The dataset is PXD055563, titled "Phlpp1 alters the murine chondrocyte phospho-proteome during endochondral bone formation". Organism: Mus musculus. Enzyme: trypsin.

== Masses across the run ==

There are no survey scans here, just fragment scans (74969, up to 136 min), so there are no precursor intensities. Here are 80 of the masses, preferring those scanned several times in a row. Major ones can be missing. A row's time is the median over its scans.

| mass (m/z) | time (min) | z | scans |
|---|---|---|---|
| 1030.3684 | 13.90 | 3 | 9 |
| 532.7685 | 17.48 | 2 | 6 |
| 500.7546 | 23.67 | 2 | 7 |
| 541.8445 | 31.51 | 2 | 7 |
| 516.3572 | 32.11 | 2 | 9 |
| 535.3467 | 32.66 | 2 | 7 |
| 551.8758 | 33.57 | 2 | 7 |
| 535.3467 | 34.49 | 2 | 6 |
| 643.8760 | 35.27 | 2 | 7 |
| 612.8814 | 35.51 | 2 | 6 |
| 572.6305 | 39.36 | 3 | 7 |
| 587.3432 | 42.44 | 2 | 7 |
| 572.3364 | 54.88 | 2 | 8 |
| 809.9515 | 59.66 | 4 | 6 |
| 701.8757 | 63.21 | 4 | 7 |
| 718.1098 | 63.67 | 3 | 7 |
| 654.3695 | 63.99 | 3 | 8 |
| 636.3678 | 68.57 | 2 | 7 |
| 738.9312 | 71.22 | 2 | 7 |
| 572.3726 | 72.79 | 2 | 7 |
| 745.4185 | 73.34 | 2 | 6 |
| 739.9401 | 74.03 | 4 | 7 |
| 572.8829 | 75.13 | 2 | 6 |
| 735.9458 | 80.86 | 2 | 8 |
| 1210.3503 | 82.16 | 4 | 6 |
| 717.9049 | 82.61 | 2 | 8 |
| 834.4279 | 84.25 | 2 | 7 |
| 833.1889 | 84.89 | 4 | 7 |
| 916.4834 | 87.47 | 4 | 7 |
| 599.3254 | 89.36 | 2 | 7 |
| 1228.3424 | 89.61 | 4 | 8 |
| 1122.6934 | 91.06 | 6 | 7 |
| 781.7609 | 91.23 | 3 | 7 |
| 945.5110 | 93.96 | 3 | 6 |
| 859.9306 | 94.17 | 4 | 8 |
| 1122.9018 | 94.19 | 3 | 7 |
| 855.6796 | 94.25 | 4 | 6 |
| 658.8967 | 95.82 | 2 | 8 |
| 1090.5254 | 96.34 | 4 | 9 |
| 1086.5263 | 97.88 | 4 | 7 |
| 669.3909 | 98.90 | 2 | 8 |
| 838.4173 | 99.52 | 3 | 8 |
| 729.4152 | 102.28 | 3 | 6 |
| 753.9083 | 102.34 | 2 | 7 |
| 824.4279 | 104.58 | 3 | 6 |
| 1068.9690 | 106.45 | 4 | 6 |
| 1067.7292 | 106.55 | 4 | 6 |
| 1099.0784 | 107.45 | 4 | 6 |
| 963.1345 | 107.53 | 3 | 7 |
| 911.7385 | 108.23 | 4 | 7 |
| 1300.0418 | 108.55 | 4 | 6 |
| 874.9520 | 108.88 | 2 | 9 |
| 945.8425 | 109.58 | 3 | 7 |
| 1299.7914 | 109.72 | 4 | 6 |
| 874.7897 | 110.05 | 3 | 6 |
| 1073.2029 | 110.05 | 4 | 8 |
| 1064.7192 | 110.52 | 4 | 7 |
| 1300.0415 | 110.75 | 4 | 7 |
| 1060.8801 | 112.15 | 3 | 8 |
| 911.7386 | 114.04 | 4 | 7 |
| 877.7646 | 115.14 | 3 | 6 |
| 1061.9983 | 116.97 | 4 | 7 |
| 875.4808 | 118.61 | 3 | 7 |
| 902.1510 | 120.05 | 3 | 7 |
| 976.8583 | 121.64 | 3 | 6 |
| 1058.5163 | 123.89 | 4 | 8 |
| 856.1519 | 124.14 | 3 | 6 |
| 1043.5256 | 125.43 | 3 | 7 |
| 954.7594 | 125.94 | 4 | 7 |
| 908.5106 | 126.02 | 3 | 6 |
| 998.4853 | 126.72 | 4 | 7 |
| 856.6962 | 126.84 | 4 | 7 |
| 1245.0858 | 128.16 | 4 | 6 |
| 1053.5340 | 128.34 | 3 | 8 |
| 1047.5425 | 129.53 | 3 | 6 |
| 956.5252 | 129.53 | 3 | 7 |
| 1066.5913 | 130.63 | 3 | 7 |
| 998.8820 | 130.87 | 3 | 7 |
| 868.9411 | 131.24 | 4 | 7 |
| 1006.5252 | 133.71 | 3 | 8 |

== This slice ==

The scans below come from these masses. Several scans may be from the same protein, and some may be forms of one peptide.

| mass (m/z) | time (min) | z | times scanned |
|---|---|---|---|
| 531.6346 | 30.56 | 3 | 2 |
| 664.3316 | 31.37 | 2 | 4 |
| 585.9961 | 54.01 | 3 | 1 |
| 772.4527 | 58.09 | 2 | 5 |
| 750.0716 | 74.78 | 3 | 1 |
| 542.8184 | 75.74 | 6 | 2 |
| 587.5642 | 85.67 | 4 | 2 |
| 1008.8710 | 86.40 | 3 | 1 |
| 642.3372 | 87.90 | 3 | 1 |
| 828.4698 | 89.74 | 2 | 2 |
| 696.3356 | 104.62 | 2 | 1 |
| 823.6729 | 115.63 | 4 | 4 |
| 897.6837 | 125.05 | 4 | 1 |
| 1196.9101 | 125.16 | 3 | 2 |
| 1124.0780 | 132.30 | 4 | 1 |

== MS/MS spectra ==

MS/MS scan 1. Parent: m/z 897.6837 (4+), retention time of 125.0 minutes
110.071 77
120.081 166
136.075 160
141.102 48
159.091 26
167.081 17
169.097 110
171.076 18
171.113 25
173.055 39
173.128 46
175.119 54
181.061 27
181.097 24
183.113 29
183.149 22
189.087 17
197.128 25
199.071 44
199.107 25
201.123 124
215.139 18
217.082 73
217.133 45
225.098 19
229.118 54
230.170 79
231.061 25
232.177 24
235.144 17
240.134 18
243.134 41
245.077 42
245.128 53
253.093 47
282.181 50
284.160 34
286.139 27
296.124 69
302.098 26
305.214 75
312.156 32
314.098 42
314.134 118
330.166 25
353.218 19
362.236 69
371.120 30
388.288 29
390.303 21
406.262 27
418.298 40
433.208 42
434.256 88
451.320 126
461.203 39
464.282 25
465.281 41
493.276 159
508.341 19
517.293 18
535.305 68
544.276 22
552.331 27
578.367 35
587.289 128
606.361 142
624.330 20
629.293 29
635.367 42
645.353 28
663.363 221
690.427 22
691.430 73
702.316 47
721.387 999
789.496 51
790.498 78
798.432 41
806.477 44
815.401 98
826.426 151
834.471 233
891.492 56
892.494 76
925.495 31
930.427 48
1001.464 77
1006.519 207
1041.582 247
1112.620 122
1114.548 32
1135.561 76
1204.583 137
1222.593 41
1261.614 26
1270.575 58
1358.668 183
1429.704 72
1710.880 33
Peak identities:
mz,ion
110.071,imm H
120.081,imm F
136.075,imm Y
175.119,y1
282.181,internal PAI
296.124,internal PTD-H2O
305.214,whole tag
312.156,internal IDT-H2O
314.134,internal PTD
330.166,internal IDT
353.218,internal PAIA
406.262,a1
434.256,b1
461.203,internal DFPT
517.293,b2-H2O
535.305,b2
544.276,internal PFLAD
587.289,y5
629.293,internal PTDFPA
635.367,a3
645.353,b3-H2O
663.363,b3
702.316,y6
798.432,a4
815.401,y7
826.426,b4
925.495,b5
930.427,y8
1001.464,y9
1114.548,y10
1261.614,y11
1270.575,b8
1358.668,y12
1429.704,y13
1710.880,y16
Candidates:
#1 (tmtpro)-ETQYVDDDFPTDFPAIAPFLADIDTSHSR (0.99)
Source protein: Nidogen-2 (Nid2, O88322)

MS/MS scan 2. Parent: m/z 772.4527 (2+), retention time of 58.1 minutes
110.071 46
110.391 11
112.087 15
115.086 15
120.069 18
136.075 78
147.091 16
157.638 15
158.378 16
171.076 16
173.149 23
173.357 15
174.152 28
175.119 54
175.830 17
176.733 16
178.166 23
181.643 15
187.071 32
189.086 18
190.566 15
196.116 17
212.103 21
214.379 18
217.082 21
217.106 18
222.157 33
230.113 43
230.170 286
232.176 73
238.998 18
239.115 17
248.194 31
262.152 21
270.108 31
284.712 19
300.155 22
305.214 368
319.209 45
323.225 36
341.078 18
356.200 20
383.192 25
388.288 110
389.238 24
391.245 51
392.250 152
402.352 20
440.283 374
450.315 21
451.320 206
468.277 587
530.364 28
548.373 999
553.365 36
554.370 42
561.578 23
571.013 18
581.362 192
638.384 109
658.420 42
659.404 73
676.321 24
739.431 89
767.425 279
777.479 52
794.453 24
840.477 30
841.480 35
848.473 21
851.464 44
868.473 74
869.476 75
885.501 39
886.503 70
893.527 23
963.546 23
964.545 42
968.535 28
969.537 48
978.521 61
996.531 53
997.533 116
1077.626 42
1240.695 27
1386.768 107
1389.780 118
Peak identities:
mz,ion
136.075,imm Y
187.071,internal GE
212.103,internal TQ-H2O
230.113,internal TQ
300.155,internal LGE
305.214,whole tag
440.283,a1
451.320,y1
468.277,b1
530.364,y2-H2O
548.373,y2
553.365,a2
581.362,b2
638.384,b3
658.420,y3-H2O
659.404,y3-NH3
739.431,a4
767.425,b4
777.479,y4
840.477,a5
868.473,b5
869.476,b5 M+1
963.546,y6
968.535,a6
978.521,b6-H2O
996.531,b6
Candidates:
#1 (tmtpro)-YLGETQPK(tmtpro) (0.99)
Source protein: Deoxynucleoside triphosphate triphosphohydrolase SAMHD1 (Samhd1, Q60710)

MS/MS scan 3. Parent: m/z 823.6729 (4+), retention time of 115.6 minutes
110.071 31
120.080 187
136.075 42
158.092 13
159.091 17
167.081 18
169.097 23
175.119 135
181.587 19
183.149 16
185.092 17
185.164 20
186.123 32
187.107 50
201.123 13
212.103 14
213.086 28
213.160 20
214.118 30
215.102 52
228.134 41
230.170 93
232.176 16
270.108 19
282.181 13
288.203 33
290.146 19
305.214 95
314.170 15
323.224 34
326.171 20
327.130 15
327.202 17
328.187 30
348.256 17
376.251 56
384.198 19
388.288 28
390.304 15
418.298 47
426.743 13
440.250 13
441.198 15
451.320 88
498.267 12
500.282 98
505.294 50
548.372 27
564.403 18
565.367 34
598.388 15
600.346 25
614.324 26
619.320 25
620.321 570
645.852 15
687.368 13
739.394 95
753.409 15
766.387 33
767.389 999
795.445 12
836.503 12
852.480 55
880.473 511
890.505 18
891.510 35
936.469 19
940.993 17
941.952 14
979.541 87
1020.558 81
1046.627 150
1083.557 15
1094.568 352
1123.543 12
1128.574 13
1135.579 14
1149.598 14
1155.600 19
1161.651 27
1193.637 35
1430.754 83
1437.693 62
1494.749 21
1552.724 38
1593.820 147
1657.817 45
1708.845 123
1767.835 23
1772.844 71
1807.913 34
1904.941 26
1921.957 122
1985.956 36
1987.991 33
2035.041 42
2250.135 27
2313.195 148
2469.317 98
Peak identities:
mz,ion
120.080,imm F
136.075,imm Y
158.092,y1-NH3
175.119,y1
185.164,internal IV-CO
186.123,internal NV-CO
187.107,internal VD-CO
212.103,internal NP
213.160,internal IV
214.118,internal NV
215.102,internal VD
228.134,internal IN
290.146,y2
305.214,whole tag
314.170,internal VDV
326.171,internal PID
327.202,internal VIN
328.187,internal IVD
348.256,a1
376.251,b1
500.282,y4
505.294,b2
614.324,y5
620.321,b3
645.852,y8++
739.394,a4
767.389,b4
852.480,a5
880.473,b5
979.541,b6
1046.627,y6
1094.568,b7
1161.651,y7
1193.637,b8
1430.754,y10-CH4SO
1494.749,y10
1593.820,y11-CH4SO
1657.817,y11
1708.845,y12-CH4SO
1772.844,y12
1807.913,y13-CH4SO
1921.957,y14-CH4SO
1985.956,y14
2035.041,y15-CH4SO
Candidates:
#1 (tmtpro)-AEDFIVDVINVDYGM(ox)EDK(tmtpro)NPIDR (0.99)
Source protein: Deoxynucleoside triphosphate triphosphohydrolase SAMHD1 (Samhd1, Q60710)

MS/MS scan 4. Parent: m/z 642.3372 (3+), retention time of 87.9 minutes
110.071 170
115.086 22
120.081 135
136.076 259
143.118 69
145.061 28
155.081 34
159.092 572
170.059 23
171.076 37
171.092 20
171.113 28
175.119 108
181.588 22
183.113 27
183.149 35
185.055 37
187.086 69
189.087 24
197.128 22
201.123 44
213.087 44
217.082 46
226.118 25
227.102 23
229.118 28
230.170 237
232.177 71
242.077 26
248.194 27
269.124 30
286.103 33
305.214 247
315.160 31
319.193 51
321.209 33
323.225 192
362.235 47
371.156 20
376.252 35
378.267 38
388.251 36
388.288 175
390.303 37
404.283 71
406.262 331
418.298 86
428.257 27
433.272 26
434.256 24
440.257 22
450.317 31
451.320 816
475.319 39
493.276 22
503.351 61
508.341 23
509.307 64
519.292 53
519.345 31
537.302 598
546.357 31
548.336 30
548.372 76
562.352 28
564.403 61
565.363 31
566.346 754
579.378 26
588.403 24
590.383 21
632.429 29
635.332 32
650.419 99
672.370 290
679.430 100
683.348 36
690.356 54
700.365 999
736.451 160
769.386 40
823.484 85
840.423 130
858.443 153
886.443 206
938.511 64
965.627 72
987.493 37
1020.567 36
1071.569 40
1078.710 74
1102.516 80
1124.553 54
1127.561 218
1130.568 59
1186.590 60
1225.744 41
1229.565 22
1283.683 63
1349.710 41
Peak identities:
mz,ion
136.076,imm Y
143.118,internal GL-CO
145.061,internal SG
159.092,imm W
171.113,internal GL
189.087,internal TD-CO
201.123,internal LD-CO
217.082,internal TD
229.118,internal LD
305.214,whole tag
378.267,a1
406.262,b1
451.320,y1
509.307,a2
519.292,b2-H2O
537.302,b2
548.336,y2-H2O
566.346,y2
672.370,a3
679.430,y3
700.365,b3
736.451,y4
823.484,y5
858.443,a4
886.443,b4
938.511,y6
987.493,b5
1102.516,b6
Candidates:
#1 (tmtpro)-TMYWTDSGLDK(tmtpro) (0.99)
Source protein: Nidogen-2 (Nid2, O88322)

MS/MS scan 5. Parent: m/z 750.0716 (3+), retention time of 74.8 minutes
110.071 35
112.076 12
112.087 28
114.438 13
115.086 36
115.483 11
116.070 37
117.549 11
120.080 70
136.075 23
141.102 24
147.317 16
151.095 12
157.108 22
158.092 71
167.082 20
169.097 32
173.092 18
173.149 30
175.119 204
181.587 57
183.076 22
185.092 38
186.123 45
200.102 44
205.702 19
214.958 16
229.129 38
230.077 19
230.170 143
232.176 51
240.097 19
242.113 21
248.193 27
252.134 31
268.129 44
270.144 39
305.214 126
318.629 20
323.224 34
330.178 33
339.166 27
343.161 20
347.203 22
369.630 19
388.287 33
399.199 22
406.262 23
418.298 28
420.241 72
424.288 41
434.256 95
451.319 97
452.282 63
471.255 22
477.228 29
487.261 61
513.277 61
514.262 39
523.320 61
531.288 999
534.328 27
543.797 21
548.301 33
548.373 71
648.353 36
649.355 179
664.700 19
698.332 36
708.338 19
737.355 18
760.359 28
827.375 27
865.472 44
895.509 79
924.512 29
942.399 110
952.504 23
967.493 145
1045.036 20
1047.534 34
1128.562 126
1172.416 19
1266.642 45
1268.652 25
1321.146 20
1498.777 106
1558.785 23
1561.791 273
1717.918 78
Peak identities:
mz,ion
112.087,imm R-NH3
120.080,imm F
157.108,y1-H2O
158.092,y1-NH3
175.119,y1
229.129,y2-NH3
230.077,internal GGD
252.134,internal PAT-H2O
270.144,internal PAT
305.214,whole tag
330.178,y3-NH3
343.161,internal LDN
347.203,y3
424.288,a1
452.282,b1
513.277,y5-H2O
514.262,y5-NH3
523.320,b2
531.288,y5
760.359,y8
865.472,b5
1128.562,y12
1266.642,y13-H2O
1717.918,b14
Candidates:
#1 (tmtpro)-FALDNVRPATVGGDPSTAR (0.90)
Source protein: Nidogen-2 (Nid2, O88322)

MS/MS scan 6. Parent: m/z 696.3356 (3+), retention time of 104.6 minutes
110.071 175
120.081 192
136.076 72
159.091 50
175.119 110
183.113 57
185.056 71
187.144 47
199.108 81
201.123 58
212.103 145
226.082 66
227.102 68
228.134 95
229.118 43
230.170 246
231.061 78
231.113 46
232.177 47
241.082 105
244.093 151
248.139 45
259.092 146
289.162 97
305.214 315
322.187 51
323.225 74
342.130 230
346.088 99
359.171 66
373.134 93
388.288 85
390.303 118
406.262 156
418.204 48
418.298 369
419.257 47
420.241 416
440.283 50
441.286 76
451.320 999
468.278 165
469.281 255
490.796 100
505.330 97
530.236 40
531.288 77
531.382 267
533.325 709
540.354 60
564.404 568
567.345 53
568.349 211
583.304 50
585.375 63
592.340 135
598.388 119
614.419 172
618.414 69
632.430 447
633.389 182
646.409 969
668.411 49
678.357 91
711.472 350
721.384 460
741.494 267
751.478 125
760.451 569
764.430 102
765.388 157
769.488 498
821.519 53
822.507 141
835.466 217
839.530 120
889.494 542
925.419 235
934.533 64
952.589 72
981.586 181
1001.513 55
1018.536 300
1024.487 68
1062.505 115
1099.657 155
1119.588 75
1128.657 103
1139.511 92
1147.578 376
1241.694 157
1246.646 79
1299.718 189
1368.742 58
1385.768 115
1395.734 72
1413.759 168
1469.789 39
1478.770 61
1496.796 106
Peak identities:
mz,ion
120.081,imm F
159.091,imm W
175.119,y1
289.162,y2
305.214,whole tag
406.262,b1
418.204,y3
531.288,y4
592.340,b2
678.357,y5
721.384,b3
765.388,y6
925.419,y7
1024.487,y8
1062.505,b6
1139.511,y9
Candidates:
#1 (tmtpro)-TWEPEDVC(cam)SFLENR with an M+1 precursor (0.90)
Source protein: Deoxynucleoside triphosphate triphosphohydrolase SAMHD1 (Samhd1, Q60710)

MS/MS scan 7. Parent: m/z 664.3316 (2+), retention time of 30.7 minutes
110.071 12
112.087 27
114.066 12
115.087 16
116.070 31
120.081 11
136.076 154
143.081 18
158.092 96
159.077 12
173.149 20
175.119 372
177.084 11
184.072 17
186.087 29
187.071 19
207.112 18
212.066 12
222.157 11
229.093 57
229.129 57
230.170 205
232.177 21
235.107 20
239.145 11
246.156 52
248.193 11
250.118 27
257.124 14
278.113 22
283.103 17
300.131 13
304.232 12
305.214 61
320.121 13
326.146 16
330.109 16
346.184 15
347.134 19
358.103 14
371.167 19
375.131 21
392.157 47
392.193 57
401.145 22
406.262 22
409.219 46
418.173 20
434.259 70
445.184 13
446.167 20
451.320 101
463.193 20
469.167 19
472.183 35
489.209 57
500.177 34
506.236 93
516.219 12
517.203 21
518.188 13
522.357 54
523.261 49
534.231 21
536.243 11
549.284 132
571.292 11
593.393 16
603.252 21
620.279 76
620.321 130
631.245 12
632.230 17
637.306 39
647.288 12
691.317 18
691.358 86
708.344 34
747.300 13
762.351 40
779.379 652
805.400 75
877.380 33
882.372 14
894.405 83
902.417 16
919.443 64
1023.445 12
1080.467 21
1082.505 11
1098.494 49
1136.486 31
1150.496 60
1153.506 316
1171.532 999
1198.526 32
Peak identities:
mz,ion
112.087,imm R-NH3
115.087,internal AA-CO
136.076,imm Y
143.081,internal AA
158.092,y1-NH3
159.077,internal DA-CO
175.119,y1
186.087,internal AN
187.071,internal DA
207.112,internal YA-CO
229.093,internal NN
229.129,y2-NH3
235.107,internal YA
246.156,y2
250.118,internal NY-CO
257.124,internal AAN
278.113,internal NY
300.131,internal ANN
305.214,whole tag
371.167,internal AANN
392.157,internal NNY
392.193,y3-NH3
406.262,a1
409.219,y3
434.259,b1
463.193,internal ANNY
506.236,y4-NH3
523.261,y4
549.284,b2
620.279,y5-NH3
620.321,b3
637.306,y5
691.317,y6-NH3
691.358,b4
708.344,y6
762.351,y7-NH3
779.379,y7
805.400,b5
877.380,y8-NH3
894.405,y8
902.417,b6-NH3
919.443,b6
1082.505,b7
Candidates:
#1 (tmtpro)-EDAANNYAR (0.99)
Source protein: Tubulin alpha-1A chain (Tuba1a, P68369) (or a close relative)

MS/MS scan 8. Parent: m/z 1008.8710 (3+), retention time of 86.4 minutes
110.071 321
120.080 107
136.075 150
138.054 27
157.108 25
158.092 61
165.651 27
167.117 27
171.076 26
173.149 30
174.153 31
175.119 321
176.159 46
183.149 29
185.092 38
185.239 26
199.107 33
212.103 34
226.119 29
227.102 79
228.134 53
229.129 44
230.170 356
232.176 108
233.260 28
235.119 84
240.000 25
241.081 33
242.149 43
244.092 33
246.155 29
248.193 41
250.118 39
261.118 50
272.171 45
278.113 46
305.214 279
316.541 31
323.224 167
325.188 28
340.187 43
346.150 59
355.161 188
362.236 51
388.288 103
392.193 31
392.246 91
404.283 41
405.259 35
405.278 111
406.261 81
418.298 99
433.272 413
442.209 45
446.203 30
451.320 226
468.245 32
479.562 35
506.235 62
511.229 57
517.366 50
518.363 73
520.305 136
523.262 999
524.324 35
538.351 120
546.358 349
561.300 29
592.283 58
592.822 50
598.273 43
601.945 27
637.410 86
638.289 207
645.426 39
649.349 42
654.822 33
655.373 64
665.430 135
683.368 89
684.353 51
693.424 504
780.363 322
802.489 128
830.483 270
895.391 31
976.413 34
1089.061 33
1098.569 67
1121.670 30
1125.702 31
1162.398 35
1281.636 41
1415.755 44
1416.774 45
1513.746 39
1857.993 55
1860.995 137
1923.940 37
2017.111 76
Against scan 7, this peptide measures about 1696.94 Da heavier. Shared peaks include scan 7's y1, y2 and y4.
Peak identities:
mz,ion
110.071,imm H
120.080,imm F
136.075,imm Y
157.108,y1-H2O
158.092,y1-NH3
175.119,y1
199.107,internal PE-CO
227.102,internal PE
229.129,y2-NH3
235.119,internal HP
242.149,internal QL
246.155,y2
250.118,internal NY-CO
278.113,internal NY
305.214,whole tag
355.161,internal PEQ
392.193,y3-NH3
405.278,a1
433.272,b1
468.245,internal PEQL
506.235,y4-NH3
511.229,internal FHPE
518.363,a2
523.262,y4
546.358,b2
592.822,b7++
638.289,y5
665.430,a3
693.424,b3
780.363,y7
802.489,a4
830.483,b4
895.391,y8
1089.061,y17-H2O++
1513.746,y11
Candidates:
#1 (tmtpro)-QLFHPEQLITGK(tmtpro)EDAAN(deam)NYAR (0.99)
Source protein: Tubulin alpha-1A chain (Tuba1a, P68369) (or a close relative)

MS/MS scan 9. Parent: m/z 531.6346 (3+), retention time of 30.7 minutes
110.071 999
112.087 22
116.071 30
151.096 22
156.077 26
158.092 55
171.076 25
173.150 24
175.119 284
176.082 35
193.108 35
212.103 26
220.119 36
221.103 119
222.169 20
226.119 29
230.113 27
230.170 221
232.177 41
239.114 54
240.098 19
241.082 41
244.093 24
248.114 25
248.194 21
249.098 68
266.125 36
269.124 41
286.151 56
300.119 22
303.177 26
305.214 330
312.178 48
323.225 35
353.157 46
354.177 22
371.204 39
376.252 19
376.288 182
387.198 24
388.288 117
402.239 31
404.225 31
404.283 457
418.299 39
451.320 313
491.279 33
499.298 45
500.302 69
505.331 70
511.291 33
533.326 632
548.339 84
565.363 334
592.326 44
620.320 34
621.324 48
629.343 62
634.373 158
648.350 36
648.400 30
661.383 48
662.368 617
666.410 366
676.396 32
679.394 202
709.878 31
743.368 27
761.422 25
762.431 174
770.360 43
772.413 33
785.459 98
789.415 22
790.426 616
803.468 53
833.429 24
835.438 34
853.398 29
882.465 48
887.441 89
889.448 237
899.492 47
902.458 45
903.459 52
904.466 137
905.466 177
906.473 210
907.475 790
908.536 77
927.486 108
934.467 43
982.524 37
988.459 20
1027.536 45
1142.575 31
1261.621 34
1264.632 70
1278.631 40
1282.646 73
Peak identities:
mz,ion
110.071,imm H
221.103,internal HT-H2O
239.114,internal HT
266.125,internal QH
305.214,whole tag
353.157,internal HTN
376.288,a1
402.239,y4++
404.283,b1
451.320,y1
505.331,a2
533.326,b2
548.339,y2-NH3
565.363,y2
634.373,a3
648.400,y3-H2O
662.368,b3
666.410,y3
762.431,a4
772.413,b4-H2O
785.459,y4-H2O
790.426,b4
803.468,y4
899.492,a5
927.486,b5
1142.575,b7
Candidates:
#1 (tmtpro)-VEEQHTNK(tmtpro) (0.99)
Source protein: Acyl-coenzyme A thioesterase 13 (Acot13, Q9CQR4)

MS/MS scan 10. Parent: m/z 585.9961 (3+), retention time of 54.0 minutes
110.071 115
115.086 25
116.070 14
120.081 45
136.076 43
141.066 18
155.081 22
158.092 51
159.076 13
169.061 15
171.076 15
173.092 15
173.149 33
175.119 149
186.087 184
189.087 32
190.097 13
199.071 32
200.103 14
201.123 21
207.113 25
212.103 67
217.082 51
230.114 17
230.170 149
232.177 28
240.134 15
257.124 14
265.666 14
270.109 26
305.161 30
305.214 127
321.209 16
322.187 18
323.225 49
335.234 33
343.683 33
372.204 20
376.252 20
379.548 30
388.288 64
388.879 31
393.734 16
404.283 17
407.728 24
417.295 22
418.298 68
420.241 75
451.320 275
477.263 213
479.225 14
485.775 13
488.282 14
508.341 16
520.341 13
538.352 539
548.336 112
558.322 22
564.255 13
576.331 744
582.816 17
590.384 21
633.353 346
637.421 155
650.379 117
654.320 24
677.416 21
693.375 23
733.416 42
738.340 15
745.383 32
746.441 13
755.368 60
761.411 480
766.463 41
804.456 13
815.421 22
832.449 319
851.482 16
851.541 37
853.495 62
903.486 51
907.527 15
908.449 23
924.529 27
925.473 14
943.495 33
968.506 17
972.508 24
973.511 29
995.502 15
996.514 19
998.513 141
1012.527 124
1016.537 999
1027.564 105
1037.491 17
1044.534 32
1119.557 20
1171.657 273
Peak identities:
mz,ion
141.066,internal AS-H2O
158.092,internal GQ-CO
159.076,internal AS
186.087,internal GQ
189.087,internal SE-CO
199.071,internal SE-H2O
200.103,internal QA
212.103,internal AAS-H2O
217.082,internal SE
230.114,internal AAS
257.124,internal GQA
305.214,whole tag
420.241,b1
451.320,y1
477.263,b2
520.341,y2-H2O
538.352,y2
548.336,a3
558.322,b3-H2O
576.331,b3
633.353,b4
637.421,y3
733.416,a5
761.411,b5
766.463,y4
804.456,a6
815.421,b6-NH3
832.449,b6
853.495,y5
903.486,b7
924.529,y6
972.508,b8-H2O
973.511,b8-H2O M+1
1119.557,b9
Candidates:
#1 (tmtpro)-DGVGQAASEVSK(tmtpro) (0.99)
Source protein: La-related protein 7 (Larp7, Q05CL8)
Probable co-eluting peptide: (tmtpro)-ITASSSFR, charge 2, m/z 586.83; its peaks: y1 175.119, y2 322.187, b3 590.384, y6 654.320, b4 677.416, y7 755.368, b6 851.482

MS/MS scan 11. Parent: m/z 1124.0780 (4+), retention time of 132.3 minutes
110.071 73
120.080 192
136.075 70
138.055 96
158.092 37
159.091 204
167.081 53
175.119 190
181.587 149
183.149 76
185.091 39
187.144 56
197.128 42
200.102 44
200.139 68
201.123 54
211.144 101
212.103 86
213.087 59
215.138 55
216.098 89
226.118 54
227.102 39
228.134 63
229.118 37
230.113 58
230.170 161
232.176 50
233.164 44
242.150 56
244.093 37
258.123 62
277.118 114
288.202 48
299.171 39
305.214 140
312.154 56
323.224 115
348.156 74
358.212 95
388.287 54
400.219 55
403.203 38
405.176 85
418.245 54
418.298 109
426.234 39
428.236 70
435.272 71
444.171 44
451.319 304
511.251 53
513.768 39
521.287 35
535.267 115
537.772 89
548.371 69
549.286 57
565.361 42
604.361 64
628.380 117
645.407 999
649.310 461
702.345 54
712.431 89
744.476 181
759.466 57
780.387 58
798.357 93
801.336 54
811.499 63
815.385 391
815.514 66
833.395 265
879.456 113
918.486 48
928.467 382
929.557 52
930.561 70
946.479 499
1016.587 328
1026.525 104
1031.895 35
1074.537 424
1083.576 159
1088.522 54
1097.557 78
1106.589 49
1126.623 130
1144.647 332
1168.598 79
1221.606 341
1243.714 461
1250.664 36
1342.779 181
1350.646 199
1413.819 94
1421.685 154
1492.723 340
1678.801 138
Peak identities:
mz,ion
120.080,imm F
158.092,y1-NH3
159.091,imm W
167.081,internal PS-H2O
175.119,y1
183.149,internal PL-CO
185.091,internal PS
187.144,internal LT-CO
197.128,internal VP
200.102,internal QA
200.139,internal NI-CO
201.123,internal SL
211.144,internal PL
212.103,internal NP
215.138,internal LT
216.098,internal TN
228.134,internal NI
230.113,internal QT
242.150,internal LQ
258.123,internal AW
277.118,internal FE
288.202,y2
299.171,internal NIA
305.214,whole tag
348.156,internal FEA
358.212,internal PLF
400.219,internal ALTN
405.176,internal QFE
418.245,y3-NH3
426.234,internal PSLQ
435.272,y3
535.267,b2
628.380,y5-NH3
645.407,y5
649.310,b3
702.345,internal PSLQFE
744.476,y6
815.385,b5-H2O
815.514,y7
833.395,b5
918.486,a6
928.467,b6-H2O
929.557,y8
946.479,b6
1016.587,y9
1074.537,b7
1144.647,y10
1221.606,b8
1243.714,y11
1342.779,y12
1350.646,b9
1413.819,y13
1421.685,b10
1492.723,b11
1678.801,b12
Candidates:
#1 (tmtpro)-DDNPSLQFEAAWALTNIASGTSEQTQAVVQSNAVPLFLR (0.99)
Source protein: Importin subunit alpha-3 (Kpna4, O35343)

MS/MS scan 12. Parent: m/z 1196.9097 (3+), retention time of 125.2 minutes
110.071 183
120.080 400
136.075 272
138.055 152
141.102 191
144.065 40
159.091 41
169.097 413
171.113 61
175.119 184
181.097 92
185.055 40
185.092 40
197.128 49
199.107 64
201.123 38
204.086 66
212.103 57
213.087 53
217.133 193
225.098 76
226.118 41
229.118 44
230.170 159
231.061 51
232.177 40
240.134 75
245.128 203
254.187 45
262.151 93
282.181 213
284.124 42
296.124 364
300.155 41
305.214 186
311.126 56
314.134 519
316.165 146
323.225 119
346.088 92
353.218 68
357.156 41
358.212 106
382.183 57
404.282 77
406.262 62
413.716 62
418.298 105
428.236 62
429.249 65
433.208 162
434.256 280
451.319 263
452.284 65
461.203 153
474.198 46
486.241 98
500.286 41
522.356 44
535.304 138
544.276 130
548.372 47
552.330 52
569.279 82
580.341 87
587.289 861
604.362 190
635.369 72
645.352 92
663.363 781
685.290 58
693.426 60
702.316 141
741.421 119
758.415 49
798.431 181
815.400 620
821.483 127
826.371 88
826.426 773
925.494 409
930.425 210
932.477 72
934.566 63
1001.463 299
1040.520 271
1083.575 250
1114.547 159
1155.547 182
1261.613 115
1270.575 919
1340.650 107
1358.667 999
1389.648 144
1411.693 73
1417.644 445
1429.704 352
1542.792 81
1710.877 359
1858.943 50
Peak identities:
mz,ion
110.071,imm H
120.080,imm F
136.075,imm Y
141.102,internal PA-CO
169.097,internal PA
171.113,internal PT-CO
175.119,y1
181.097,internal PT-H2O
199.107,internal PT
201.123,internal DI-CO
217.133,internal FP-CO
225.098,internal SH
229.118,internal DI
231.061,internal DD
245.128,internal FP
262.151,y2
282.181,internal PAI
296.124,internal PTD-H2O
300.155,internal LAD
305.214,whole tag
314.134,internal PTD
316.165,internal FPA
346.088,internal DDD
353.218,internal PAIA
358.212,internal PFL
382.183,y3-NH3
406.262,a1
429.249,internal FPAI
434.256,b1
461.203,internal DFPT
486.241,y4
535.304,b2
544.276,internal PFLAD
569.279,y5-H2O
587.289,y5
635.369,a3
645.352,b3-H2O
663.363,b3
685.290,y6-NH3
702.316,y6
798.431,a4
815.400,y7
826.426,b4
925.494,b5
930.425,y8
1001.463,y9
1040.520,b6
1114.547,y10
1155.547,b7
1261.613,y11
1270.575,b8
1340.650,y12-H2O
1358.667,y12
1389.648,a9
1411.693,y13-H2O
1417.644,b9
1429.704,y13
1542.792,y14
1710.877,y16
Candidates:
#1 (tmtpro)-ETQYVDDDFPTDFPAIAPFLADIDTSHSR with an M+1 precursor (0.99)
Source protein: Nidogen-2 (Nid2, O88322)

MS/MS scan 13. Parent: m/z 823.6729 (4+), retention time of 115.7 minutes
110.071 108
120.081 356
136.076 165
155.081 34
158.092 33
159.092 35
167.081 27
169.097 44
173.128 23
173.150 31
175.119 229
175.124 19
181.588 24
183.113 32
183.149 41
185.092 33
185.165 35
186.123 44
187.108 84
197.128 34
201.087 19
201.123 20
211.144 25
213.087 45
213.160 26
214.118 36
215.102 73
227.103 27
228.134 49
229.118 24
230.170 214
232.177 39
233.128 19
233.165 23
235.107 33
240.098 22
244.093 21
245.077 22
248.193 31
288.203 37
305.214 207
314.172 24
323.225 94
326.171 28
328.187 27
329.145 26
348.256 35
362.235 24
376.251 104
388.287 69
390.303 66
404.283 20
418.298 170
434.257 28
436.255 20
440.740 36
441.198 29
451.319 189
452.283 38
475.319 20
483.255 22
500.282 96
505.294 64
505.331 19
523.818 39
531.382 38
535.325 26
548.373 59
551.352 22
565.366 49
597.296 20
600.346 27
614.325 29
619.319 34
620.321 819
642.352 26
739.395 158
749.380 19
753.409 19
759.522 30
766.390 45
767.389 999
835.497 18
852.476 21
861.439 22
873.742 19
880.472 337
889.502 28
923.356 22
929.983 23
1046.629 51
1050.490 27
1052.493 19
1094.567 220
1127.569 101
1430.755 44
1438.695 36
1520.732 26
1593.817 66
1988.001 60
Same precursor as scan 3 and at about the same time. Shared peaks include scan 3's b3, b4, b5, b7, y1, y4, y5 and y6.
Peak identities:
mz,ion
120.081,imm F
136.076,imm Y
158.092,y1-NH3
175.119,y1
183.149,internal PI-CO
185.165,internal IV-CO
186.123,internal NV-CO
187.108,internal VD-CO
201.123,internal ID-CO
211.144,internal PI
213.160,internal IV
214.118,internal NV
215.102,internal VD
228.134,internal IN
229.118,internal ID
245.077,internal ED
305.214,whole tag
314.172,internal VDV
326.171,internal PID
328.187,internal IVD
329.145,internal NVD
348.256,a1
376.251,b1
483.255,y4-NH3
500.282,y4
505.294,b2
523.818,y6++
597.296,y5-NH3
614.325,y5
620.321,b3
739.395,a4
749.380,b4-H2O
767.389,b4
852.476,a5
880.472,b5
1046.629,y6
1094.567,b7
1430.755,y10-CH4SO
1593.817,y11-CH4SO
Candidates:
#1 (tmtpro)-AEDFIVDVINVDYGM(ox)EDK(tmtpro)NPIDR (0.90)
Source protein: Deoxynucleoside triphosphate triphosphohydrolase SAMHD1 (Samhd1, Q60710)

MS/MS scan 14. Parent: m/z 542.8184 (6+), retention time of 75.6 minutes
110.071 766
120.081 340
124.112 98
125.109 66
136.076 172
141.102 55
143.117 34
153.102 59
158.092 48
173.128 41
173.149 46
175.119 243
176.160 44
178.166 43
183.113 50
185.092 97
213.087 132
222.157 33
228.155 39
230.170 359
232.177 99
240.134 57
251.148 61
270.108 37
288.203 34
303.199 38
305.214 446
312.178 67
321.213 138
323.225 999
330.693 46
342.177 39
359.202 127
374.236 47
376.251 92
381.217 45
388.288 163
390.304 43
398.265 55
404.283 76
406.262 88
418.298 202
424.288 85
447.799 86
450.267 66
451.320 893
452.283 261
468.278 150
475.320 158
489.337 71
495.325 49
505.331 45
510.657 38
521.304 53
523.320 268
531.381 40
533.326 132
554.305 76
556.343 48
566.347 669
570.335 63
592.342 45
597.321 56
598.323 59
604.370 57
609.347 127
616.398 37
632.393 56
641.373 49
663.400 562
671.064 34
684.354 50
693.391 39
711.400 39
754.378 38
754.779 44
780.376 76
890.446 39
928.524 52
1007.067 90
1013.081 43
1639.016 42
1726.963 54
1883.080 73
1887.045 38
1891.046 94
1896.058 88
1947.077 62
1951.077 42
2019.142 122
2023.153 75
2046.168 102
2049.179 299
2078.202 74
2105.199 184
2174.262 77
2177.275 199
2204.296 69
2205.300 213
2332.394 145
Peak identities: -
Candidates: none found

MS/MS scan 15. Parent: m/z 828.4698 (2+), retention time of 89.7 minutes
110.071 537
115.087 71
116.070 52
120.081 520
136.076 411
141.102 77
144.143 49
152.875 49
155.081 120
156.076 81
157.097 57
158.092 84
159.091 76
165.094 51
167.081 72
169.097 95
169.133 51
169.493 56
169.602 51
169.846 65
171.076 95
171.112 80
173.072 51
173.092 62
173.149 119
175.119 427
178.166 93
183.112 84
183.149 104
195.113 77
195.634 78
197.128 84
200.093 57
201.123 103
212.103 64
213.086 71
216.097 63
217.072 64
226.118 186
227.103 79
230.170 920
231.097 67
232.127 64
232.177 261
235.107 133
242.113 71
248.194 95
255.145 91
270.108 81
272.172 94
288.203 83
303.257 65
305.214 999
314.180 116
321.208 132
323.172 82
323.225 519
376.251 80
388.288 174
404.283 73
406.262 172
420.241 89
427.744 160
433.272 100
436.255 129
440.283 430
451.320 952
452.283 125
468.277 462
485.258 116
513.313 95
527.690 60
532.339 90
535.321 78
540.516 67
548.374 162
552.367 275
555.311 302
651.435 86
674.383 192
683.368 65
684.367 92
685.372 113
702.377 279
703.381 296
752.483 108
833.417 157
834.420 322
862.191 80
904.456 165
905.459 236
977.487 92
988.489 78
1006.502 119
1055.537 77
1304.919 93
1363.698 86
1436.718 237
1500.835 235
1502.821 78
Peak identities:
mz,ion
120.081,imm F
136.076,imm Y
305.214,whole tag
440.283,a1
451.320,y1
468.277,b1
552.367,y2
555.311,b2
651.435,y3
674.383,a3
684.367,b3-H2O
702.377,b3
752.483,y4
833.417,b4
904.456,b5
Candidates:
#1 (tmtpro)-YSFMATVTK(tmtpro) (0.99)
Source protein: S-adenosylhomocysteine hydrolase-like protein 1 (Ahcyl1, Q80SW1)

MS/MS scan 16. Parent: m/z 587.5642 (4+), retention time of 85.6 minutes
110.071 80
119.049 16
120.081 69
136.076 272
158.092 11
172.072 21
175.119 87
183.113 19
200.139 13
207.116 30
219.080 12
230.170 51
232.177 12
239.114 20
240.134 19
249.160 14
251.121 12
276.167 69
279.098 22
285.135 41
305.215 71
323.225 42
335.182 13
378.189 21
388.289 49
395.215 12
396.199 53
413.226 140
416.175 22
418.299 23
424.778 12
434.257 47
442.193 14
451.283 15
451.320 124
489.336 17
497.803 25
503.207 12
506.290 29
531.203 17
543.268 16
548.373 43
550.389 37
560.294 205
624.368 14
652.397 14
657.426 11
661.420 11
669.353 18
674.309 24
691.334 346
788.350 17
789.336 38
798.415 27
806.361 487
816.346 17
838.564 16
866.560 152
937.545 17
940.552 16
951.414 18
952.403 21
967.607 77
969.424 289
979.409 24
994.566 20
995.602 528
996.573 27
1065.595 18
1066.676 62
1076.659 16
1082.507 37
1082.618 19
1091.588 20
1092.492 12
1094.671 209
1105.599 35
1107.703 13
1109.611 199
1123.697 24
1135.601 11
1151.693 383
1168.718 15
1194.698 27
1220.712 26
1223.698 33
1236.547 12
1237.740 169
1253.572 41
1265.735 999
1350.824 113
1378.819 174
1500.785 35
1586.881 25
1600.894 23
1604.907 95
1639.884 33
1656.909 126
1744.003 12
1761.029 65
Peak identities:
mz,ion
110.071,imm H
120.081,imm F
136.076,imm Y
158.092,y1-NH3
172.072,internal GN
175.119,y1
207.116,y3++
239.114,internal HT
276.167,y2
279.098,internal YD
285.135,internal FH
305.215,whole tag
395.215,y3-H2O
396.199,y3-NH3
413.226,y3
416.175,internal MFH
424.778,b2-H2O++
434.257,b1
531.203,internal DMFH
543.268,y4-NH3
560.294,y4
624.368,b6-H2O++
661.420,internal K(tmtpro)EV
674.309,y5-NH3
691.334,y5
788.350,y6-H2O
789.336,y6-NH3
806.361,y6
838.564,a2
866.560,b2
951.414,y7-H2O
952.403,y7-NH3
967.607,a3
969.424,y7
995.602,b3
1066.676,a4
1076.659,b4-H2O
1082.507,y8
1094.671,b4
1123.697,a5
1151.693,b5
1236.547,y10-NH3
1237.740,a6
1253.572,y10
1265.735,b6
1350.824,a7
1378.819,b7
1639.884,b9-NH3
1656.909,b9
Candidates:
#1 (tmtpro)-EK(tmtpro)EVGNLYDMFHTR (0.99)
Source protein: Deoxynucleoside triphosphate triphosphohydrolase SAMHD1 (Samhd1, Q60710)

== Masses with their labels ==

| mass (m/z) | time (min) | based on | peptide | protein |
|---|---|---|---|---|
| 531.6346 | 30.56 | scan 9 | (tmtpro)-VEEQHTNK(tmtpro) | Acot13 |
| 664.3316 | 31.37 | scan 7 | (tmtpro)-EDAANNYAR | Tuba1a (or a close relative) |
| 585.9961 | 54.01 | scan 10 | (tmtpro)-DGVGQAASEVSK(tmtpro) | Larp7 |
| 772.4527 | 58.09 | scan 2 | (tmtpro)-YLGETQPK(tmtpro) | Samhd1 |
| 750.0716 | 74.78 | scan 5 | (tmtpro)-FALDNVRPATVGGDPSTAR | Nid2 |
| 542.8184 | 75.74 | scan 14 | not assigned | - |
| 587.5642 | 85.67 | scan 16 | (tmtpro)-EK(tmtpro)EVGNLYDMFHTR | Samhd1 |
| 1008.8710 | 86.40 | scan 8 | (tmtpro)-QLFHPEQLITGK(tmtpro)EDAAN(deam)NYAR | Tuba1a (or a close relative) |
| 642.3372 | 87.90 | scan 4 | (tmtpro)-TMYWTDSGLDK(tmtpro) | Nid2 |
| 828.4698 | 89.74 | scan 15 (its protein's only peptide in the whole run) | (tmtpro)-YSFMATVTK(tmtpro) | Ahcyl1 (rests on one peptide) |
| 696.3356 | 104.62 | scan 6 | (tmtpro)-TWEPEDVC(cam)SFLENR with an M+1 precursor | Samhd1 |
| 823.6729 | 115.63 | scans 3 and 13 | (tmtpro)-AEDFIVDVINVDYGM(ox)EDK(tmtpro)NPIDR | Samhd1 |
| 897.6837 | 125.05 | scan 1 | (tmtpro)-ETQYVDDDFPTDFPAIAPFLADIDTSHSR | Nid2 |
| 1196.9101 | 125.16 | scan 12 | (tmtpro)-ETQYVDDDFPTDFPAIAPFLADIDTSHSR with an M+1 precursor | Nid2 |
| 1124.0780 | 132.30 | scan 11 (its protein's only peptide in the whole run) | (tmtpro)-DDNPSLQFEAAWALTNIASGTSEQTQAVVQSNAVPLFLR | Kpna4 (rests on one peptide) |

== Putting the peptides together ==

- Scans 1, 4, 5 and 12: 3 peptides of Nidogen-2 (Nid2, O88322). These scans cover residues 91-119, 275-293 and 1227-1237 of its 1403 residues.
- Scans 2, 3, 6, 13 and 16: 4 peptides of Deoxynucleoside triphosphate triphosphohydrolase SAMHD1 (Samhd1, Q60710). These scans cover residues 76-89, 396-409, 499-506 and 537-559 of its 658 residues.
- Scans 7 and 8: 2 peptides of Tubulin alpha-1A chain (Tuba1a, P68369). These scans cover residues 85-105 of its 451 residues. Each could also come from a close relative.